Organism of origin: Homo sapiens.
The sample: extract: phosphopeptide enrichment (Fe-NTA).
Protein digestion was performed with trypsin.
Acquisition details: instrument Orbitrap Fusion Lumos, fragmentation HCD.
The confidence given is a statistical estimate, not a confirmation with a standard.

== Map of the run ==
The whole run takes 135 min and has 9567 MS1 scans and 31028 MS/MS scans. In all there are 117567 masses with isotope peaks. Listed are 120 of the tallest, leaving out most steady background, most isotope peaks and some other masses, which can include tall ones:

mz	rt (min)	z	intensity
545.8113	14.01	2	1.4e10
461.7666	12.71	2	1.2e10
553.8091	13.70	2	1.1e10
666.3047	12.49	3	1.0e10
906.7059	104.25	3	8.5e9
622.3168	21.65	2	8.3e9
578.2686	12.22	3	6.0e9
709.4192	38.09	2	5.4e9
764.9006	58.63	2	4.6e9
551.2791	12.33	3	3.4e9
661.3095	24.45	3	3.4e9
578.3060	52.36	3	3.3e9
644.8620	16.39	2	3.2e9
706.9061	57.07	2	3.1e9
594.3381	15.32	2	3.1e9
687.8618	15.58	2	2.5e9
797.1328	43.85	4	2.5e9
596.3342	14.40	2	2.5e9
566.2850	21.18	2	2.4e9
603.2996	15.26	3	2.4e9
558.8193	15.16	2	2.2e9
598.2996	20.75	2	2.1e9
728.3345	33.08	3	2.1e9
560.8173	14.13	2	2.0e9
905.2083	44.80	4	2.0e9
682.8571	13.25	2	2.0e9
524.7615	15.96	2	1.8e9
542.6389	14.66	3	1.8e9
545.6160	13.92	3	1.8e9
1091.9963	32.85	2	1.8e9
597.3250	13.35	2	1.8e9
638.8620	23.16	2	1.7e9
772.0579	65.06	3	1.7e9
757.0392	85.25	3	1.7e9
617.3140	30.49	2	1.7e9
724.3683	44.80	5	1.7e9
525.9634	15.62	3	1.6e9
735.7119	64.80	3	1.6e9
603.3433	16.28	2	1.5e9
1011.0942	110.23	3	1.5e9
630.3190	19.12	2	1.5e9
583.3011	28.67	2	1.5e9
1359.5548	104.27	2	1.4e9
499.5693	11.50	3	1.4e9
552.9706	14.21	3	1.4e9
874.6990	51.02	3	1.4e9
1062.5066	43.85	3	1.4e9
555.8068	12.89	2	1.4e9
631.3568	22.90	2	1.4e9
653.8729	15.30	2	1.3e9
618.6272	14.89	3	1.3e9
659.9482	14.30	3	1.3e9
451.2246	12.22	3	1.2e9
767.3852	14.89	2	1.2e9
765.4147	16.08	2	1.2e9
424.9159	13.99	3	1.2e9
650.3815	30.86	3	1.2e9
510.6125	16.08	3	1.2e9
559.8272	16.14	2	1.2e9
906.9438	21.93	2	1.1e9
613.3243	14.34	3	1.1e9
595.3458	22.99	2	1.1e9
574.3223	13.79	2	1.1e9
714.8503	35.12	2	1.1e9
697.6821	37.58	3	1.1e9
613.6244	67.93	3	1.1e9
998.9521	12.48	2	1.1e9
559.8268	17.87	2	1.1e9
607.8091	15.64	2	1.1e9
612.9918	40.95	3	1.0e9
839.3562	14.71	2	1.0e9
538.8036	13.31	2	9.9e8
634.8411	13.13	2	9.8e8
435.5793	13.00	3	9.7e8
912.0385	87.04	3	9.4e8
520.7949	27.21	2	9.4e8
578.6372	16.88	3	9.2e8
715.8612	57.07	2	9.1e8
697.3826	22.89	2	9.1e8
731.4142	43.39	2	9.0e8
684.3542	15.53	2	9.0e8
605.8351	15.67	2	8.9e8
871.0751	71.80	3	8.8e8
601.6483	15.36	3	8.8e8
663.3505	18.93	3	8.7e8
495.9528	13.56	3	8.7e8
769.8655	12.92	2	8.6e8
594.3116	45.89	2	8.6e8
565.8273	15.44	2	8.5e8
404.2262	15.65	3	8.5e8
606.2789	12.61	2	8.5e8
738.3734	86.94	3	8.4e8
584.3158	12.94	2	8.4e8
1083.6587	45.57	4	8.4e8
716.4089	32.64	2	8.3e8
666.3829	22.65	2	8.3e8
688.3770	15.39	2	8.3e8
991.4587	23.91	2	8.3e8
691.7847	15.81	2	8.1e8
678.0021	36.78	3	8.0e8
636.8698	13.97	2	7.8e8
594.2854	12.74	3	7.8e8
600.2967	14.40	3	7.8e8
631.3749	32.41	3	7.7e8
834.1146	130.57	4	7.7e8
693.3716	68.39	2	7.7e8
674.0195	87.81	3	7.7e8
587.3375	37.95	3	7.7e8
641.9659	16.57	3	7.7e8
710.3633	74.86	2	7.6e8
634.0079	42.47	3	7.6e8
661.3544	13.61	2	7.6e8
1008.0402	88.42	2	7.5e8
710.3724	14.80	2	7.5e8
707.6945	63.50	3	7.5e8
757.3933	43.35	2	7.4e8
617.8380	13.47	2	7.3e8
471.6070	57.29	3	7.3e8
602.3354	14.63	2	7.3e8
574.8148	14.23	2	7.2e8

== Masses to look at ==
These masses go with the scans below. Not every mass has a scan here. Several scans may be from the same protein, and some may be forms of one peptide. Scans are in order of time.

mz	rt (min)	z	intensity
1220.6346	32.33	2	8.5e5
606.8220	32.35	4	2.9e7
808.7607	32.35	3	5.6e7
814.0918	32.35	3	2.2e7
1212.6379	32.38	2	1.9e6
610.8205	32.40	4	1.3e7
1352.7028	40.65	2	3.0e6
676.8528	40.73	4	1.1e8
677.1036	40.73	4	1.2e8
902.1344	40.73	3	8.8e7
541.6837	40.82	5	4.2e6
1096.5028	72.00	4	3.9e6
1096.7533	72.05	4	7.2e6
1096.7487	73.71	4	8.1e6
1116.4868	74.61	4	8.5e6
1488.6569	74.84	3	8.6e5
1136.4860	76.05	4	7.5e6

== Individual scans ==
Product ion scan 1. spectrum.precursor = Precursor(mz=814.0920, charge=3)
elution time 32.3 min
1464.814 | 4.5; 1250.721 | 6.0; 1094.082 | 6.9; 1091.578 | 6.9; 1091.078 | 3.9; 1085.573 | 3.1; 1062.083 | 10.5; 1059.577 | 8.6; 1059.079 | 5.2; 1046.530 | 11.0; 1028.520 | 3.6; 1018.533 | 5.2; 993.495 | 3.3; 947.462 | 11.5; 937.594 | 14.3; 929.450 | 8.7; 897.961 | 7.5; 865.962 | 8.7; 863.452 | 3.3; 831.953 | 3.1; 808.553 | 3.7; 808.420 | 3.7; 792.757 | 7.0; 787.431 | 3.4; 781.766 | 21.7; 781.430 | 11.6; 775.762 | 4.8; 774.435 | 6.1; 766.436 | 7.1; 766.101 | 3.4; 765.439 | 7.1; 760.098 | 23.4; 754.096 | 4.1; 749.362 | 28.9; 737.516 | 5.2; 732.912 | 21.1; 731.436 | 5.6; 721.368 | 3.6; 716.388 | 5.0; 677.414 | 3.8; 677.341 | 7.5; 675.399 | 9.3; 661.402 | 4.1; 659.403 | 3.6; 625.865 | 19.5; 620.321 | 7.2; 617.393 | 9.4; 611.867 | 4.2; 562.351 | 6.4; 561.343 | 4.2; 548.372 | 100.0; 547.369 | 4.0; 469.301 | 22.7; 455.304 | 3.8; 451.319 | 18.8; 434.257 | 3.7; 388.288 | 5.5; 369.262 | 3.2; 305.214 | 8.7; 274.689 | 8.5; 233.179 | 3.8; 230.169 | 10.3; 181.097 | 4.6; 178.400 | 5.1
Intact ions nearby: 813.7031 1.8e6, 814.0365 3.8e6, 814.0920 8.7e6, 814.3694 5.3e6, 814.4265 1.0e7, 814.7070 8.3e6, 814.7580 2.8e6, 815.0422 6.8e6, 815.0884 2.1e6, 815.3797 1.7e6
Annotated peaks:
m/z 451.319: y_1
m/z 548.372: y_2
m/z 274.689: y_2^2
m/z 737.516: b_1
m/z 369.262: b_1^2
m/z 808.553: b_2
m/z 937.594: b_3
m/z 469.301: b_3^2
m/z 561.343: b_5^2
m/z 1250.721: b_6
m/z 625.865: b_6^2
m/z 675.399: b_7^2
m/z 1464.814: b_8
m/z 732.912: b_8^2
m/z 863.452: b_10^2
m/z 617.393: y_3-H3PO4
m/z 731.436: y_4-H3PO4
m/z 993.495: y_6-H3PO4
m/z 897.961: b_11-H3PO4^2
m/z 781.430: precursor-H3PO4^3
m/z 792.757: precursor-CH4SO^3
m/z 808.420: precursor-NH3^3
m/z 305.214: cleaved tag
m/z 781.766: precursor-H3PO4^3 iso1
Likeliest peptide: (tmtpro)-K(tmtpro)AEPSEVDM(ox)NS(ph)PK(tmtpro) 0.99

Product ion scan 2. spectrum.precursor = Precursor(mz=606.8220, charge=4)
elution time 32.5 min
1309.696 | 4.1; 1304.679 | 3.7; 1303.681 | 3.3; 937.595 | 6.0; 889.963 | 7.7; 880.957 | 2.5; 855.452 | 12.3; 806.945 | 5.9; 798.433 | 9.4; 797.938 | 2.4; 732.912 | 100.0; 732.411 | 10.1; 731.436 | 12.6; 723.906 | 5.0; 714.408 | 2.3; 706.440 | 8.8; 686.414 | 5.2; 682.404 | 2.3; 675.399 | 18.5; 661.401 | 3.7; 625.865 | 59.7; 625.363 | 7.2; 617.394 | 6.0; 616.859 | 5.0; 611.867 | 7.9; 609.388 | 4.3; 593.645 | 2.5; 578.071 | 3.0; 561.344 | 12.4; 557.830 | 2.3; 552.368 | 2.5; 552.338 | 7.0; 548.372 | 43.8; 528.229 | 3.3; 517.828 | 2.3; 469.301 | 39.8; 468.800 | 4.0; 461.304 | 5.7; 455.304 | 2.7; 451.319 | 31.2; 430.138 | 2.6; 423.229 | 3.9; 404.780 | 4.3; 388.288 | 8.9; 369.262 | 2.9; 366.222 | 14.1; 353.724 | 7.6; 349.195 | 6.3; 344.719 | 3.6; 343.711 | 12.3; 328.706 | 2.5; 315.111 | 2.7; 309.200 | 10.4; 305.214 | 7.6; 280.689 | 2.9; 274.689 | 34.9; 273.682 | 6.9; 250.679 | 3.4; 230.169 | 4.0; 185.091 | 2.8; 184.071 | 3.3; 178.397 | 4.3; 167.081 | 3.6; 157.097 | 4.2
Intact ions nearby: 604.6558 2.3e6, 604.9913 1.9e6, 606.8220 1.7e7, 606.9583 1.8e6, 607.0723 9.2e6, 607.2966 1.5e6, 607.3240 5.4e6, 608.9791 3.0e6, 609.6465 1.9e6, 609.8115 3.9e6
Compared with scan 1, the neutral mass is about 16.00 Da lighter. Shared peaks include scan 1's b_3^2, b_5^2, b_6^2, b_7^2, b_8^2, y_1, y_2 and y_2^2. Shifted by that mass, divided by the ion's charge: that scan's b_10^2 to 855.452.
Annotated peaks:
m/z 451.319: y_1
m/z 548.372: y_2
m/z 274.689: y_2^2
m/z 369.262: b_1^2
m/z 404.780: b_2^2
m/z 937.595: b_3
m/z 469.301: b_3^2
m/z 517.828: b_4^2
m/z 561.344: b_5^2
m/z 625.865: b_6^2
m/z 675.399: b_7^2
m/z 732.912: b_8^2
m/z 798.433: b_9^2
m/z 855.452: b_10^2
m/z 617.394: y_3-H3PO4
m/z 309.200: y_3-H3PO4^2
m/z 731.436: y_4-H3PO4
m/z 366.222: y_4-H3PO4^2
m/z 552.338: b_5-H2O^2
m/z 616.859: b_6-H2O^2
m/z 723.906: b_8-H2O^2
m/z 889.963: b_11-H3PO4^2
m/z 157.097: int PS-CO
m/z 167.081: int PS-H2O
m/z 185.091: int PS
m/z 528.229: int PSEVD
m/z 305.214: cleaved tag
Likeliest peptide: (tmtpro)-K(tmtpro)AEPSEVDMNS(ph)PK(tmtpro) 0.99

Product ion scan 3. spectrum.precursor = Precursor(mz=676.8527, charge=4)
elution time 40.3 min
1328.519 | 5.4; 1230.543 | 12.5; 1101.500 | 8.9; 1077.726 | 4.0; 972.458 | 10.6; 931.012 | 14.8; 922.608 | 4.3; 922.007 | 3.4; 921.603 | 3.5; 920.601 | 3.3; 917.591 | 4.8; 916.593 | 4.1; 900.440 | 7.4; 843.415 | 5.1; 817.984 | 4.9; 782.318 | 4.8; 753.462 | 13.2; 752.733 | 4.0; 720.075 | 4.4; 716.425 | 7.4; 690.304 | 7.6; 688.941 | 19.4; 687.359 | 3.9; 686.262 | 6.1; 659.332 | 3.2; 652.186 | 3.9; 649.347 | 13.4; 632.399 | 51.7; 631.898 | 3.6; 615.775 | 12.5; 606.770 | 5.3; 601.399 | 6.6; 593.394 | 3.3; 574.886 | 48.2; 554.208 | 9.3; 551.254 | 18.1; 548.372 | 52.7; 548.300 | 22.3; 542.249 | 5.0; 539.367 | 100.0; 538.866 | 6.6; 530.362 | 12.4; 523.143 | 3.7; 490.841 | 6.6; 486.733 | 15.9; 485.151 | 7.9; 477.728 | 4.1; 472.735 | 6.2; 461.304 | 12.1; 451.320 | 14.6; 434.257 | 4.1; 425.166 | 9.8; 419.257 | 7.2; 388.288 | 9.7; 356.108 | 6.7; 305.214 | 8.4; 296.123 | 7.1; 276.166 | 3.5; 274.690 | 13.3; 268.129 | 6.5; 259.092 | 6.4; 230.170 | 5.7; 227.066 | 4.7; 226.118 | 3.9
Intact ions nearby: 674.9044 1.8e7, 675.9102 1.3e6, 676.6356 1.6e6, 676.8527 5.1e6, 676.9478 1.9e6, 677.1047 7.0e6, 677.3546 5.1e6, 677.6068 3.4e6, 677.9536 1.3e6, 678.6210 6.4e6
Annotated peaks:
m/z 451.320: y_1
m/z 548.372: y_2
m/z 274.690: y_2^2
m/z 490.841: y_3^2
m/z 1077.726: y_4
m/z 539.367: y_4^2
m/z 574.886: y_5^2
m/z 632.399: y_6^2
m/z 688.941: y_7^2
m/z 753.462: y_8^2
m/z 817.984: y_9^2
m/z 419.257: b_1
m/z 548.300: b_2
m/z 1328.519: b_8
m/z 530.362: y_2-H2O
m/z 659.332: b_3-H2O
m/z 843.415: b_5-H3PO4
m/z 972.458: b_6-H3PO4
m/z 1101.500: b_7-H3PO4
m/z 1230.543: b_8-H3PO4
m/z 649.347: a_3
m/z 259.092: int EE
m/z 523.143: int EEPS(ph)
m/z 601.399: int APK(tmtpro)
m/z 652.186: int PS(ph)EEE
m/z 716.425: int DAPK(tmtpro)
m/z 305.214: cleaved tag
Likeliest peptide: (tmtpro)-NEEPS(ph)EEEIDAPK(tmtpro)PK(tmtpro) 0.99

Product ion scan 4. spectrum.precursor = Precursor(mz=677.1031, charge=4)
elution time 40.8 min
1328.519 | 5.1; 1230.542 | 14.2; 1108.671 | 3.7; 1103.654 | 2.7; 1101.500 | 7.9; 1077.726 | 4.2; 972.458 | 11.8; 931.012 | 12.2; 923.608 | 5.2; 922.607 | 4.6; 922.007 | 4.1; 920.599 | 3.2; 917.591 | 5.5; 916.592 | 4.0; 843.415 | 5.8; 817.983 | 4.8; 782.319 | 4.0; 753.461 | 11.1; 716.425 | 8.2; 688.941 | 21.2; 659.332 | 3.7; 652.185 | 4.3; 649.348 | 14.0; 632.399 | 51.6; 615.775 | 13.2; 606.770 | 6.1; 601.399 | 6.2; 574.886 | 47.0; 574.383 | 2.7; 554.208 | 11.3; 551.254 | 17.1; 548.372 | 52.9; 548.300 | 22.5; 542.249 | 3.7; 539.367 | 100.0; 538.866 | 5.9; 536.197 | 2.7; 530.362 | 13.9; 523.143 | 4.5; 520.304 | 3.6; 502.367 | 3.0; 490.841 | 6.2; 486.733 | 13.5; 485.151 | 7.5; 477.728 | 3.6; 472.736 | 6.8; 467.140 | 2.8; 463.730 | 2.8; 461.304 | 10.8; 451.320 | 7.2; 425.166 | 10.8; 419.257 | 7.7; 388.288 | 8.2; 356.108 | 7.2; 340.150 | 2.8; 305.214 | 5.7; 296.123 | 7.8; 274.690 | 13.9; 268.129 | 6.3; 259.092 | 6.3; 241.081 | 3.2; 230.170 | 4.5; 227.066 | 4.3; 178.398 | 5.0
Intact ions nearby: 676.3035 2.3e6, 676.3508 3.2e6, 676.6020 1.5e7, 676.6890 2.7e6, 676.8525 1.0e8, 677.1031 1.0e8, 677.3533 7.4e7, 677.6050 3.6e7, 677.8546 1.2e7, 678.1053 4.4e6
Annotated peaks:
m/z 451.320: y_1
m/z 548.372: y_2
m/z 274.690: y_2^2
m/z 490.841: y_3^2
m/z 1077.726: y_4
m/z 539.367: y_4^2
m/z 574.886: y_5^2
m/z 632.399: y_6^2
m/z 688.941: y_7^2
m/z 753.461: y_8^2
m/z 817.983: y_9^2
m/z 419.257: b_1
m/z 548.300: b_2
m/z 1328.519: b_8
m/z 530.362: y_2-H2O
m/z 659.332: b_3-H2O
m/z 843.415: b_5-H3PO4
m/z 972.458: b_6-H3PO4
m/z 1101.500: b_7-H3PO4
m/z 1230.542: b_8-H3PO4
m/z 520.304: a_2
m/z 649.348: a_3
m/z 241.081: int EE-H2O
m/z 259.092: int EE
m/z 523.143: int EEPS(ph)
m/z 601.399: int APK(tmtpro)
m/z 652.185: int PS(ph)EEE
m/z 716.425: int DAPK(tmtpro)
m/z 305.214: cleaved tag
Likeliest peptide: (tmtpro)-NEEPS(ph)EEEIDAPK(tmtpro)PK(tmtpro) isolated at M+1 0.99

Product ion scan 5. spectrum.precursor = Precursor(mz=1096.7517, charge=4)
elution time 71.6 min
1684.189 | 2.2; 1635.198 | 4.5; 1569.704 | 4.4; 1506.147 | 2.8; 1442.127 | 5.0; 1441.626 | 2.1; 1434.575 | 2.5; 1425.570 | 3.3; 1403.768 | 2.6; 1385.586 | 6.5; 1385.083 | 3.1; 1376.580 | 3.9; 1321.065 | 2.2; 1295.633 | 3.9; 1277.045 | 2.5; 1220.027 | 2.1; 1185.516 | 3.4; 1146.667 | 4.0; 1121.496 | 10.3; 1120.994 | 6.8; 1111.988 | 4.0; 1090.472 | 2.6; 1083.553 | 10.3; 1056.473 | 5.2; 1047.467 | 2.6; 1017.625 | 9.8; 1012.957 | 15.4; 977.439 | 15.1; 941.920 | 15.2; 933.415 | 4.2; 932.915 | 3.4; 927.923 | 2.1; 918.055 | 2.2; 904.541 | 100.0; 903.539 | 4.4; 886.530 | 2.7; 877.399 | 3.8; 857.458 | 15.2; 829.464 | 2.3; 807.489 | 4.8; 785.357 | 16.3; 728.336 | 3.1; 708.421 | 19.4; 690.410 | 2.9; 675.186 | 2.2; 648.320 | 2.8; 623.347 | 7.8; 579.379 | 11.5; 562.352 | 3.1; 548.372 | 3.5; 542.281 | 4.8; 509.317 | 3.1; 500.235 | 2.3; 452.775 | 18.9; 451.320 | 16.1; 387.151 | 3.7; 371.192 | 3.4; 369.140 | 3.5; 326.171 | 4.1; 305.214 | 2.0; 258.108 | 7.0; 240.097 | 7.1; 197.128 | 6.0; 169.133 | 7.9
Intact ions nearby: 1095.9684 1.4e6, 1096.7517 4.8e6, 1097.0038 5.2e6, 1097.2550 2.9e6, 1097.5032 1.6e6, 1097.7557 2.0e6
Annotated peaks:
m/z 451.320: y_1
m/z 579.379: y_2
m/z 708.421: y_3
m/z 807.489: y_4
m/z 904.541: y_5
m/z 452.775: y_5^2
m/z 1017.625: y_6
m/z 509.317: y_6^2
m/z 1146.667: y_7
m/z 1403.768: y_9
m/z 623.347: b_3
m/z 857.458: b_5
m/z 1083.553: b_7
m/z 542.281: b_7^2
m/z 1295.633: b_9
m/z 648.320: b_9^2
m/z 728.336: b_10^2
m/z 1569.704: b_11
m/z 785.357: b_11^2
m/z 877.399: b_13^2
m/z 941.920: b_14^2
m/z 977.439: b_15^2
m/z 1012.957: b_16^2
m/z 1056.473: b_17^2
m/z 1120.994: b_18^2
m/z 1185.516: b_19^2
m/z 562.352: y_2-NH3
m/z 690.410: y_3-H2O
m/z 886.530: y_5-H2O
m/z 932.915: b_14-H2O^2
m/z 933.415: b_14-NH3^2
m/z 1047.467: b_17-H2O^2
m/z 1111.988: b_18-H2O^2
m/z 1220.027: b_20-H3PO4^2
m/z 1277.045: b_21-H3PO4^2
m/z 1385.083: b_23-H3PO4^2
m/z 1425.570: b_23-NH3^2
m/z 1441.626: b_24-H3PO4^2
m/z 1506.147: b_25-H3PO4^2
m/z 829.464: a_5
m/z 169.133: int PV-CO
m/z 197.128: int PV
m/z 240.097: int EQ-H2O
m/z 258.108: int EQ
m/z 326.171: int PVE
m/z 369.140: int EQE-H2O
m/z 371.192: int IEQ
m/z 387.151: int EQE
m/z 500.235: int EIEQ
m/z 305.214: cleaved tag
m/z 1121.496: b_18^2 iso1
m/z 1385.586: b_23-H3PO4^2 iso1
m/z 1442.127: b_24-H3PO4^2 iso1
Likeliest peptide: (tmtpro)-NGFPHPEPDC(cam)NPSEAASEES(ph)NSEIEQEIPVEQK(tmtpro) isolated at M+1 0.75; (tmtpro)-NGFPHPEPDC(cam)NPSEAASEESNS(ph)EIEQEIPVEQK(tmtpro) isolated at M+1 0.10; (tmtpro)-NGFPHPEPDC(cam)NPSEAASEES(ph)N(deam)SEIEQEIPVEQK(tmtpro) 0.05; (tmtpro)-NGFPHPEPDC(cam)NPSEAAS(ph)EESNSEIEQEIPVEQK(tmtpro) isolated at M+1 0.05

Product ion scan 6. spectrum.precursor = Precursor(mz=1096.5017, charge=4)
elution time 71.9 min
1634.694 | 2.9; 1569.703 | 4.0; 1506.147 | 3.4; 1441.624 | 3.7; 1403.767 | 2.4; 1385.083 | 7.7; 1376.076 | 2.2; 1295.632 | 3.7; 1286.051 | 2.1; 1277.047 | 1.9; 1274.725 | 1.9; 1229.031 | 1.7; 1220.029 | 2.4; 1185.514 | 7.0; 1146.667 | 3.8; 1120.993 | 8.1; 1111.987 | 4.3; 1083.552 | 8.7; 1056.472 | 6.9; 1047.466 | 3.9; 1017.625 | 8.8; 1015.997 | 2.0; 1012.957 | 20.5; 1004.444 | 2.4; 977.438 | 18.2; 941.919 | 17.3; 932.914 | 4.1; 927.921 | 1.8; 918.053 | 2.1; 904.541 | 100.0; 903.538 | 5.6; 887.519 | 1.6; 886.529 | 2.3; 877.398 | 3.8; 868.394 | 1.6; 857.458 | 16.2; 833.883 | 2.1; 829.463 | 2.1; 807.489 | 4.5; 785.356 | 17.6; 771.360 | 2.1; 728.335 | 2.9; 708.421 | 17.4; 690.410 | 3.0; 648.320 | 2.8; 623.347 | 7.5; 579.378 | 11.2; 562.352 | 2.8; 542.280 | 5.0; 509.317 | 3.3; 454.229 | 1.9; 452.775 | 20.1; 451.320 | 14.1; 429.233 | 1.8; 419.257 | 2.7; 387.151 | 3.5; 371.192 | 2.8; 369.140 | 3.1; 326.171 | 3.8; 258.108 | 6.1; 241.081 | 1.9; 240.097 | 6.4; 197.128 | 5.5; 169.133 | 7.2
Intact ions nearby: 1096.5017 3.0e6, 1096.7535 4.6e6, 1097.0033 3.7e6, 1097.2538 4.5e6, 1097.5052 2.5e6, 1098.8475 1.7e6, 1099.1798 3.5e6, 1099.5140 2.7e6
Annotated peaks:
m/z 451.320: y_1
m/z 579.378: y_2
m/z 708.421: y_3
m/z 807.489: y_4
m/z 904.541: y_5
m/z 452.775: y_5^2
m/z 1017.625: y_6
m/z 509.317: y_6^2
m/z 1146.667: y_7
m/z 1274.725: y_8
m/z 1403.767: y_9
m/z 419.257: b_1
m/z 623.347: b_3
m/z 857.458: b_5
m/z 429.233: b_5^2
m/z 1083.552: b_7
m/z 542.280: b_7^2
m/z 1295.632: b_9
m/z 648.320: b_9^2
m/z 728.335: b_10^2
m/z 1569.703: b_11
m/z 785.356: b_11^2
m/z 833.883: b_12^2
m/z 877.398: b_13^2
m/z 941.919: b_14^2
m/z 977.438: b_15^2
m/z 1012.957: b_16^2
m/z 1056.472: b_17^2
m/z 1120.993: b_18^2
m/z 1185.514: b_19^2
m/z 1229.031: b_20^2
m/z 1286.051: b_21^2
m/z 562.352: y_2-NH3
m/z 690.410: y_3-H2O
m/z 886.529: y_5-H2O
m/z 887.519: y_5-NH3
m/z 868.394: b_13-H2O^2
m/z 932.914: b_14-H2O^2
m/z 1004.444: b_16-NH3^2
m/z 1047.466: b_17-H2O^2
m/z 1111.987: b_18-H2O^2
m/z 1220.029: b_20-H2O^2
m/z 1277.047: b_21-H2O^2
m/z 1385.083: b_23-H3PO4^2
m/z 1441.624: b_24-H3PO4^2
m/z 1506.147: b_25-H3PO4^2
m/z 1634.694: b_27-H3PO4^2
m/z 829.463: a_5
m/z 169.133: int PV-CO
m/z 197.128: int PV
m/z 240.097: int EQ-H2O
m/z 258.108: int EQ
m/z 326.171: int PVE
m/z 369.140: int EQE-H2O
m/z 371.192: int IEQ
m/z 387.151: int EQE
m/z 454.229: int PVEQ
Likeliest peptide: (tmtpro)-NGFPHPEPDC(cam)NPSEAASEESNS(ph)EIEQEIPVEQK(tmtpro) 0.65; (tmtpro)-NGFPHPEPDC(cam)NPSEAASEES(ph)NSEIEQEIPVEQK(tmtpro) 0.30
The doubt is over which residue is modified.

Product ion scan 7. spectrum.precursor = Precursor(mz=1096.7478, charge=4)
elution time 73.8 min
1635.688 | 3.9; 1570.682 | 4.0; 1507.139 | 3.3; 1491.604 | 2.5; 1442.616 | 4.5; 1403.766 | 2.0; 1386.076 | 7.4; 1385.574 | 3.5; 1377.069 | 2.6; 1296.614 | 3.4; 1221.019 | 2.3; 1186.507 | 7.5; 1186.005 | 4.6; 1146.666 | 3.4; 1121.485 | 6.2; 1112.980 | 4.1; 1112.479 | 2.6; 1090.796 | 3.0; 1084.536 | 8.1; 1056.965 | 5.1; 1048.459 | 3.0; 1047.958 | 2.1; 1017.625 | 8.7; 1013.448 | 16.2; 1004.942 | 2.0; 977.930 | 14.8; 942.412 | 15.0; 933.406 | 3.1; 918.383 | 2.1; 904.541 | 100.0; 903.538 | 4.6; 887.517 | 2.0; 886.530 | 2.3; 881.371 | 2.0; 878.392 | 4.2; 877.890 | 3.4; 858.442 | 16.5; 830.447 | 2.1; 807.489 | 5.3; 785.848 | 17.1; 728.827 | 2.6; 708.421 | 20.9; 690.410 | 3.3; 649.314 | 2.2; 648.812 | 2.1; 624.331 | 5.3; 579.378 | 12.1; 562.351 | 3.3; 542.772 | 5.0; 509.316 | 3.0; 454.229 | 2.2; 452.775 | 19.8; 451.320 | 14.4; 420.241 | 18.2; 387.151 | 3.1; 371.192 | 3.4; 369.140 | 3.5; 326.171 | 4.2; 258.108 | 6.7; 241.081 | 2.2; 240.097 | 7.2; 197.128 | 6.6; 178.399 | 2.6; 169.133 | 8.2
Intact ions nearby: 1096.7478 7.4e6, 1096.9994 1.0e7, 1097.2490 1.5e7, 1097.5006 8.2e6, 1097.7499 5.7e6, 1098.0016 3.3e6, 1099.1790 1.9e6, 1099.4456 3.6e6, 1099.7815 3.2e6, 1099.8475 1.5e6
Annotated peaks:
m/z 451.320: y_1
m/z 579.378: y_2
m/z 708.421: y_3
m/z 807.489: y_4
m/z 904.541: y_5
m/z 452.775: y_5^2
m/z 1017.625: y_6
m/z 509.316: y_6^2
m/z 1146.666: y_7
m/z 1403.766: y_9
m/z 420.241: b_1
m/z 624.331: b_3
m/z 858.442: b_5
m/z 1084.536: b_7
m/z 542.772: b_7^2
m/z 1296.614: b_9
m/z 648.812: b_9^2
m/z 728.827: b_10^2
m/z 1570.682: b_11
m/z 785.848: b_11^2
m/z 562.351: y_2-NH3
m/z 690.410: y_3-H2O
m/z 886.530: y_5-H2O
m/z 887.517: y_5-NH3
m/z 933.406: b_14-H3PO4^2
m/z 1047.958: b_17-H3PO4^2
m/z 1112.479: b_18-H3PO4^2
m/z 1385.574: b_23-H3PO4^2
m/z 830.447: a_5
m/z 169.133: int PV-CO
m/z 197.128: int PV
m/z 240.097: int EQ-H2O
m/z 258.108: int EQ
m/z 326.171: int PVE
m/z 369.140: int EQE-H2O
m/z 371.192: int IEQ
m/z 387.151: int EQE
m/z 454.229: int PVEQ
m/z 649.314: b_9^2 iso1
m/z 1048.459: b_17-H3PO4^2 iso1
m/z 1112.980: b_18-H3PO4^2 iso1
m/z 1386.076: b_23-H3PO4^2 iso1
Likeliest peptide: (tmtpro)-N(deam)GFPHPEPDC(cam)NPS(ph)EAASEESNSEIEQEIPVEQK(tmtpro) 0.90

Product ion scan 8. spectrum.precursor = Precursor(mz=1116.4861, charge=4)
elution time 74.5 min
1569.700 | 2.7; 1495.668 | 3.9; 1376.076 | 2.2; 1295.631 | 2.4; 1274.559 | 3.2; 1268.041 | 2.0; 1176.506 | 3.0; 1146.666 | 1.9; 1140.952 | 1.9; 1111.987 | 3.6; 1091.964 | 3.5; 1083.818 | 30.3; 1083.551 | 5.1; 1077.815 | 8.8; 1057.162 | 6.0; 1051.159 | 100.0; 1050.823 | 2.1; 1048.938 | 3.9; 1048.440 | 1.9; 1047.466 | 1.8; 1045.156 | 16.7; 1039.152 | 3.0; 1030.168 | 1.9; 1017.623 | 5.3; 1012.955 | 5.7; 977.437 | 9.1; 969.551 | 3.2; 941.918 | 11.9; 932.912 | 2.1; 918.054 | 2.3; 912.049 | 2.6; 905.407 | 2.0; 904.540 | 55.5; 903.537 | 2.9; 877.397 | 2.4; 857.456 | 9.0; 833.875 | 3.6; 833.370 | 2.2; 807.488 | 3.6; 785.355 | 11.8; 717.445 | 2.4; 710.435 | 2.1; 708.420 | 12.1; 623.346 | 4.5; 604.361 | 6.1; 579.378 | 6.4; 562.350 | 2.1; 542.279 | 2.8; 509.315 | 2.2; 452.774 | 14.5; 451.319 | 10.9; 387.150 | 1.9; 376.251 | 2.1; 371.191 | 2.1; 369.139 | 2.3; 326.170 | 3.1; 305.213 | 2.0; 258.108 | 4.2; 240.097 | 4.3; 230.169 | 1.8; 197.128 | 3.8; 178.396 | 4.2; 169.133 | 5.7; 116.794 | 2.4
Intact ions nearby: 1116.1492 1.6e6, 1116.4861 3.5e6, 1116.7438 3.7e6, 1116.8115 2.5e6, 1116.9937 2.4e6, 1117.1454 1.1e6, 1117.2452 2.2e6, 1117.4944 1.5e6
Compared with scan 7, this peptide measures about 78.95 Da heavier. Shared peaks include that scan's y_2, y_3, y_4, y_5, y_5^2, y_6, y_6^2 and y_7.
Annotated peaks:
m/z 451.319: y_1
m/z 579.378: y_2
m/z 708.420: y_3
m/z 807.488: y_4
m/z 904.540: y_5
m/z 452.774: y_5^2
m/z 1017.623: y_6
m/z 509.315: y_6^2
m/z 1146.666: y_7
m/z 623.346: b_3
m/z 857.456: b_5
m/z 1083.551: b_7
m/z 542.279: b_7^2
m/z 1295.631: b_9
m/z 1569.700: b_11
m/z 785.355: b_11^2
m/z 833.875: b_12^2
m/z 877.397: b_13^2
m/z 941.918: b_14^2
m/z 977.437: b_15^2
m/z 1012.955: b_16^2
m/z 562.350: y_2-NH3
m/z 932.912: b_14-H2O^2
m/z 1047.466: b_17-H3PO4^2
m/z 1176.506: b_19-H3PO4^2
m/z 1111.987: precursor-H2O^4
m/z 169.133: int PV-CO
m/z 197.128: int PV
m/z 240.097: int EQ-H2O
m/z 258.108: int EQ
m/z 326.170: int PVE
m/z 369.139: int EQE-H2O
m/z 371.191: int IEQ
m/z 387.150: int EQE
m/z 305.213: cleaved tag
Likeliest peptide: (tmtpro)-NGFPHPEPDC(cam)NPSEAAS(ph)EESNS(ph)EIEQEIPVEQK(tmtpro) 0.55; (tmtpro)-NGFPHPEPDC(cam)NPSEAAS(ph)EES(ph)NSEIEQEIPVEQK(tmtpro) 0.30
The doubt is over which residue is modified.

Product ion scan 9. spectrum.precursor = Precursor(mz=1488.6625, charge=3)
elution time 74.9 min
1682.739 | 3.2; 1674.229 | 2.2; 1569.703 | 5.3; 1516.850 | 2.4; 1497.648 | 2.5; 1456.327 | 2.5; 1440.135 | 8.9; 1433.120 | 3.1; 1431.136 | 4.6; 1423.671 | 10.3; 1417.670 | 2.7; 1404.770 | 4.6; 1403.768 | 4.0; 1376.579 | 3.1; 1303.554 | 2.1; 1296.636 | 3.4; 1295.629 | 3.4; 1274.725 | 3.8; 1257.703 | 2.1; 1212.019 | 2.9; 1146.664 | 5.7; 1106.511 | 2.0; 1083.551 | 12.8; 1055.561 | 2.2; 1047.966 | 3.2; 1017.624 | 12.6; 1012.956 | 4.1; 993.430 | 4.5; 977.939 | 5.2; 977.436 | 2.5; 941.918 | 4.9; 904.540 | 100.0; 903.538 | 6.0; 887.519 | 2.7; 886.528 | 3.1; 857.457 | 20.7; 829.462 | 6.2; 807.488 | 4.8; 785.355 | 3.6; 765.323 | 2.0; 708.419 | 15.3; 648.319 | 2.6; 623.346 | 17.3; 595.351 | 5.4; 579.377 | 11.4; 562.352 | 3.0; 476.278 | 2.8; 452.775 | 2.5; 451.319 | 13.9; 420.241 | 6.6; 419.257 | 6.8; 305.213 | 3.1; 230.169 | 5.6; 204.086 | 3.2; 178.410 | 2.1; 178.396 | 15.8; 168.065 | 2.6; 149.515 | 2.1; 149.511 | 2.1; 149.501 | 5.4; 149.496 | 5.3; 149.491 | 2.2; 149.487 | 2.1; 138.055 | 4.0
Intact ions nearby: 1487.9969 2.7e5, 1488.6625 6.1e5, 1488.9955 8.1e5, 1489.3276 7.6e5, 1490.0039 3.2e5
Annotated peaks:
m/z 451.319: y_1
m/z 579.377: y_2
m/z 708.419: y_3
m/z 807.488: y_4
m/z 904.540: y_5
m/z 452.775: y_5^2
m/z 1017.624: y_6
m/z 1146.664: y_7
m/z 1274.725: y_8
m/z 1403.768: y_9
m/z 1516.850: y_10
m/z 419.257: b_1
m/z 476.278: b_2
m/z 623.346: b_3
m/z 857.457: b_5
m/z 1083.551: b_7
m/z 1295.629: b_9
m/z 648.319: b_9^2
m/z 1569.703: b_11
m/z 785.355: b_11^2
m/z 941.918: b_14^2
m/z 977.436: b_15^2
m/z 1012.956: b_16^2
m/z 562.352: y_2-NH3
m/z 886.528: y_5-H2O
m/z 887.519: y_5-NH3
m/z 1257.703: y_8-NH3
m/z 1047.966: b_17-NH3^2
m/z 595.351: a_3
m/z 829.462: a_5
m/z 1055.561: a_7
m/z 305.213: cleaved tag
m/z 977.939: b_15^2 iso1
m/z 1296.636: b_9 iso1
m/z 1404.770: y_9 iso1
Likeliest peptide: (tmtpro)-NGFPHPEPDC(cam)NPSEAASEES(ph)NS(ph)EIEQEIPVEQK(tmtpro) isolated at M+1 0.40; (tmtpro)-NGFPHPEPDC(cam)NPSEAAS(ph)EES(ph)NSEIEQEIPVEQK(tmtpro) isolated at M+1 0.30; (tmtpro)-NGFPHPEPDC(cam)NPSEAAS(ph)EESNS(ph)EIEQEIPVEQK(tmtpro) isolated at M+1 0.25
The doubt is over which residue is modified.

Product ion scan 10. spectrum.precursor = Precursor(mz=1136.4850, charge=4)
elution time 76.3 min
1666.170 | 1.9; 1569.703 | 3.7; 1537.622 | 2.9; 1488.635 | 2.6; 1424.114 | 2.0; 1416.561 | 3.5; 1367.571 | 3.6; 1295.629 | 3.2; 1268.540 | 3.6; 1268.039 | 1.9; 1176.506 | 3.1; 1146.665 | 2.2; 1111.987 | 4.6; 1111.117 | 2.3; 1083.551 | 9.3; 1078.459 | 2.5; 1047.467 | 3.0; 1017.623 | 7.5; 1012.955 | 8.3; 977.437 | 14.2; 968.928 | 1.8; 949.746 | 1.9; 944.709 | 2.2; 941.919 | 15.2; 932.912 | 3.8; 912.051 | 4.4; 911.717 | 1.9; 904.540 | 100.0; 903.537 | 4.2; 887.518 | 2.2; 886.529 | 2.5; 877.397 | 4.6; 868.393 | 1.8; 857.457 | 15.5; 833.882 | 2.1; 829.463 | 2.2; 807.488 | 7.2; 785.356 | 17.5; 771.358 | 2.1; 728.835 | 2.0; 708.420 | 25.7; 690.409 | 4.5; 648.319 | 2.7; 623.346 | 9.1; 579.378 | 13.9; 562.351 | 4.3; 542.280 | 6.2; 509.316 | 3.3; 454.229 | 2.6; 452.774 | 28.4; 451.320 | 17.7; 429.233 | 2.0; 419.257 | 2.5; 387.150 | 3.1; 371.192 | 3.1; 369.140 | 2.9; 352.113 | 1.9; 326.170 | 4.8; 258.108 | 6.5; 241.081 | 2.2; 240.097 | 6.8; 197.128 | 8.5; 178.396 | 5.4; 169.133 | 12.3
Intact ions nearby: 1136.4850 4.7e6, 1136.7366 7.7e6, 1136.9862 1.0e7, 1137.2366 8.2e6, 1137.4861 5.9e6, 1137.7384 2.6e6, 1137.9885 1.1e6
Against scan 7, the neutral mass is about 158.95 Da heavier. Shared peaks include scan 7's y_2, y_3, y_4, y_5, y_5^2, y_6, y_6^2 and y_7.
Annotated peaks:
m/z 451.320: y_1
m/z 579.378: y_2
m/z 708.420: y_3
m/z 807.488: y_4
m/z 904.540: y_5
m/z 452.774: y_5^2
m/z 1017.623: y_6
m/z 509.316: y_6^2
m/z 1146.665: y_7
m/z 1047.467: y_14^2
m/z 1111.987: y_15^2
m/z 1176.506: y_16^2
m/z 419.257: b_1
m/z 623.346: b_3
m/z 857.457: b_5
m/z 429.233: b_5^2
m/z 1083.551: b_7
m/z 542.280: b_7^2
m/z 1295.629: b_9
m/z 648.319: b_9^2
m/z 1569.703: b_11
m/z 785.356: b_11^2
m/z 833.882: b_12^2
m/z 877.397: b_13^2
m/z 941.919: b_14^2
m/z 977.437: b_15^2
m/z 1012.955: b_16^2
m/z 562.351: y_2-NH3
m/z 690.409: y_3-H2O
m/z 886.529: y_5-H2O
m/z 887.518: y_5-NH3
m/z 868.393: b_13-H2O^2
m/z 932.912: b_14-H2O^2
m/z 968.928: b_15-NH3^2
m/z 829.463: a_5
m/z 169.133: int PV-CO
m/z 197.128: int PV
m/z 240.097: int EQ-H2O
m/z 258.108: int EQ
m/z 326.170: int PVE
m/z 369.140: int EQE-H2O
m/z 371.192: int IEQ
m/z 387.150: int EQE
m/z 454.229: int PVEQ
Likeliest peptide: (tmtpro)-NGFPHPEPDC(cam)NPSEAAS(ph)EES(ph)NS(ph)EIEQEIPVEQK(tmtpro) 0.80

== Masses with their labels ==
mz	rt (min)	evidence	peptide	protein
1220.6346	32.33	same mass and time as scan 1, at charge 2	(tmtpro)-K(tmtpro)AEPSEVDM(ox)NS(ph)PK(tmtpro)	DDX21
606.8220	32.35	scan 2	(tmtpro)-K(tmtpro)AEPSEVDMNS(ph)PK(tmtpro)	DDX21
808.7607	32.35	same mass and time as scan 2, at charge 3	(tmtpro)-K(tmtpro)AEPSEVDMNS(ph)PK(tmtpro)	DDX21
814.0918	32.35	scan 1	(tmtpro)-K(tmtpro)AEPSEVDM(ox)NS(ph)PK(tmtpro)	DDX21
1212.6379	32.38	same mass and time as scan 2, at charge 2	(tmtpro)-K(tmtpro)AEPSEVDMNS(ph)PK(tmtpro)	DDX21
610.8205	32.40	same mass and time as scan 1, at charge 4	(tmtpro)-K(tmtpro)AEPSEVDM(ox)NS(ph)PK(tmtpro)	DDX21
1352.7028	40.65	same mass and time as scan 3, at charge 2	(tmtpro)-NEEPS(ph)EEEIDAPK(tmtpro)PK(tmtpro)	DDX21
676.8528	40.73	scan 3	(tmtpro)-NEEPS(ph)EEEIDAPK(tmtpro)PK(tmtpro)	DDX21
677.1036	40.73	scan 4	(tmtpro)-NEEPS(ph)EEEIDAPK(tmtpro)PK(tmtpro) isolated at M+1	DDX21
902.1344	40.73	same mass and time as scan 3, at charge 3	(tmtpro)-NEEPS(ph)EEEIDAPK(tmtpro)PK(tmtpro)	DDX21
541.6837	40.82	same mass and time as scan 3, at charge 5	(tmtpro)-NEEPS(ph)EEEIDAPK(tmtpro)PK(tmtpro)	DDX21
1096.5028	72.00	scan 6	(tmtpro)-NGFPHPEPDC(cam)NPSEAASEESNS(ph)EIEQEIPVEQK(tmtpro) (site uncertain)	DDX21
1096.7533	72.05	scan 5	(tmtpro)-NGFPHPEPDC(cam)NPSEAASEES(ph)NSEIEQEIPVEQK(tmtpro) isolated at M+1 (modification uncertain)	DDX21
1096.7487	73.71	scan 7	(tmtpro)-N(deam)GFPHPEPDC(cam)NPS(ph)EAASEESNSEIEQEIPVEQK(tmtpro)	DDX21
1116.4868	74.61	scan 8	(tmtpro)-NGFPHPEPDC(cam)NPSEAAS(ph)EESNS(ph)EIEQEIPVEQK(tmtpro) (site uncertain)	DDX21
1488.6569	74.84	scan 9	(tmtpro)-NGFPHPEPDC(cam)NPSEAASEES(ph)NS(ph)EIEQEIPVEQK(tmtpro) isolated at M+1 (site uncertain)	DDX21
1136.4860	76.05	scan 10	(tmtpro)-NGFPHPEPDC(cam)NPSEAAS(ph)EES(ph)NS(ph)EIEQEIPVEQK(tmtpro) (uncertain)	DDX21, if the peptide is right

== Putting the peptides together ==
- Scans 1, 2, 3, 4, 5, 6, 7, 8 and 9: 3 peptides of Nucleolar RNA helicase 2 (DDX21, Q9NR30). These scans cover residues 61-73, 117-131 and 152-184 of its 783 residues. Scan 10 may belong here too.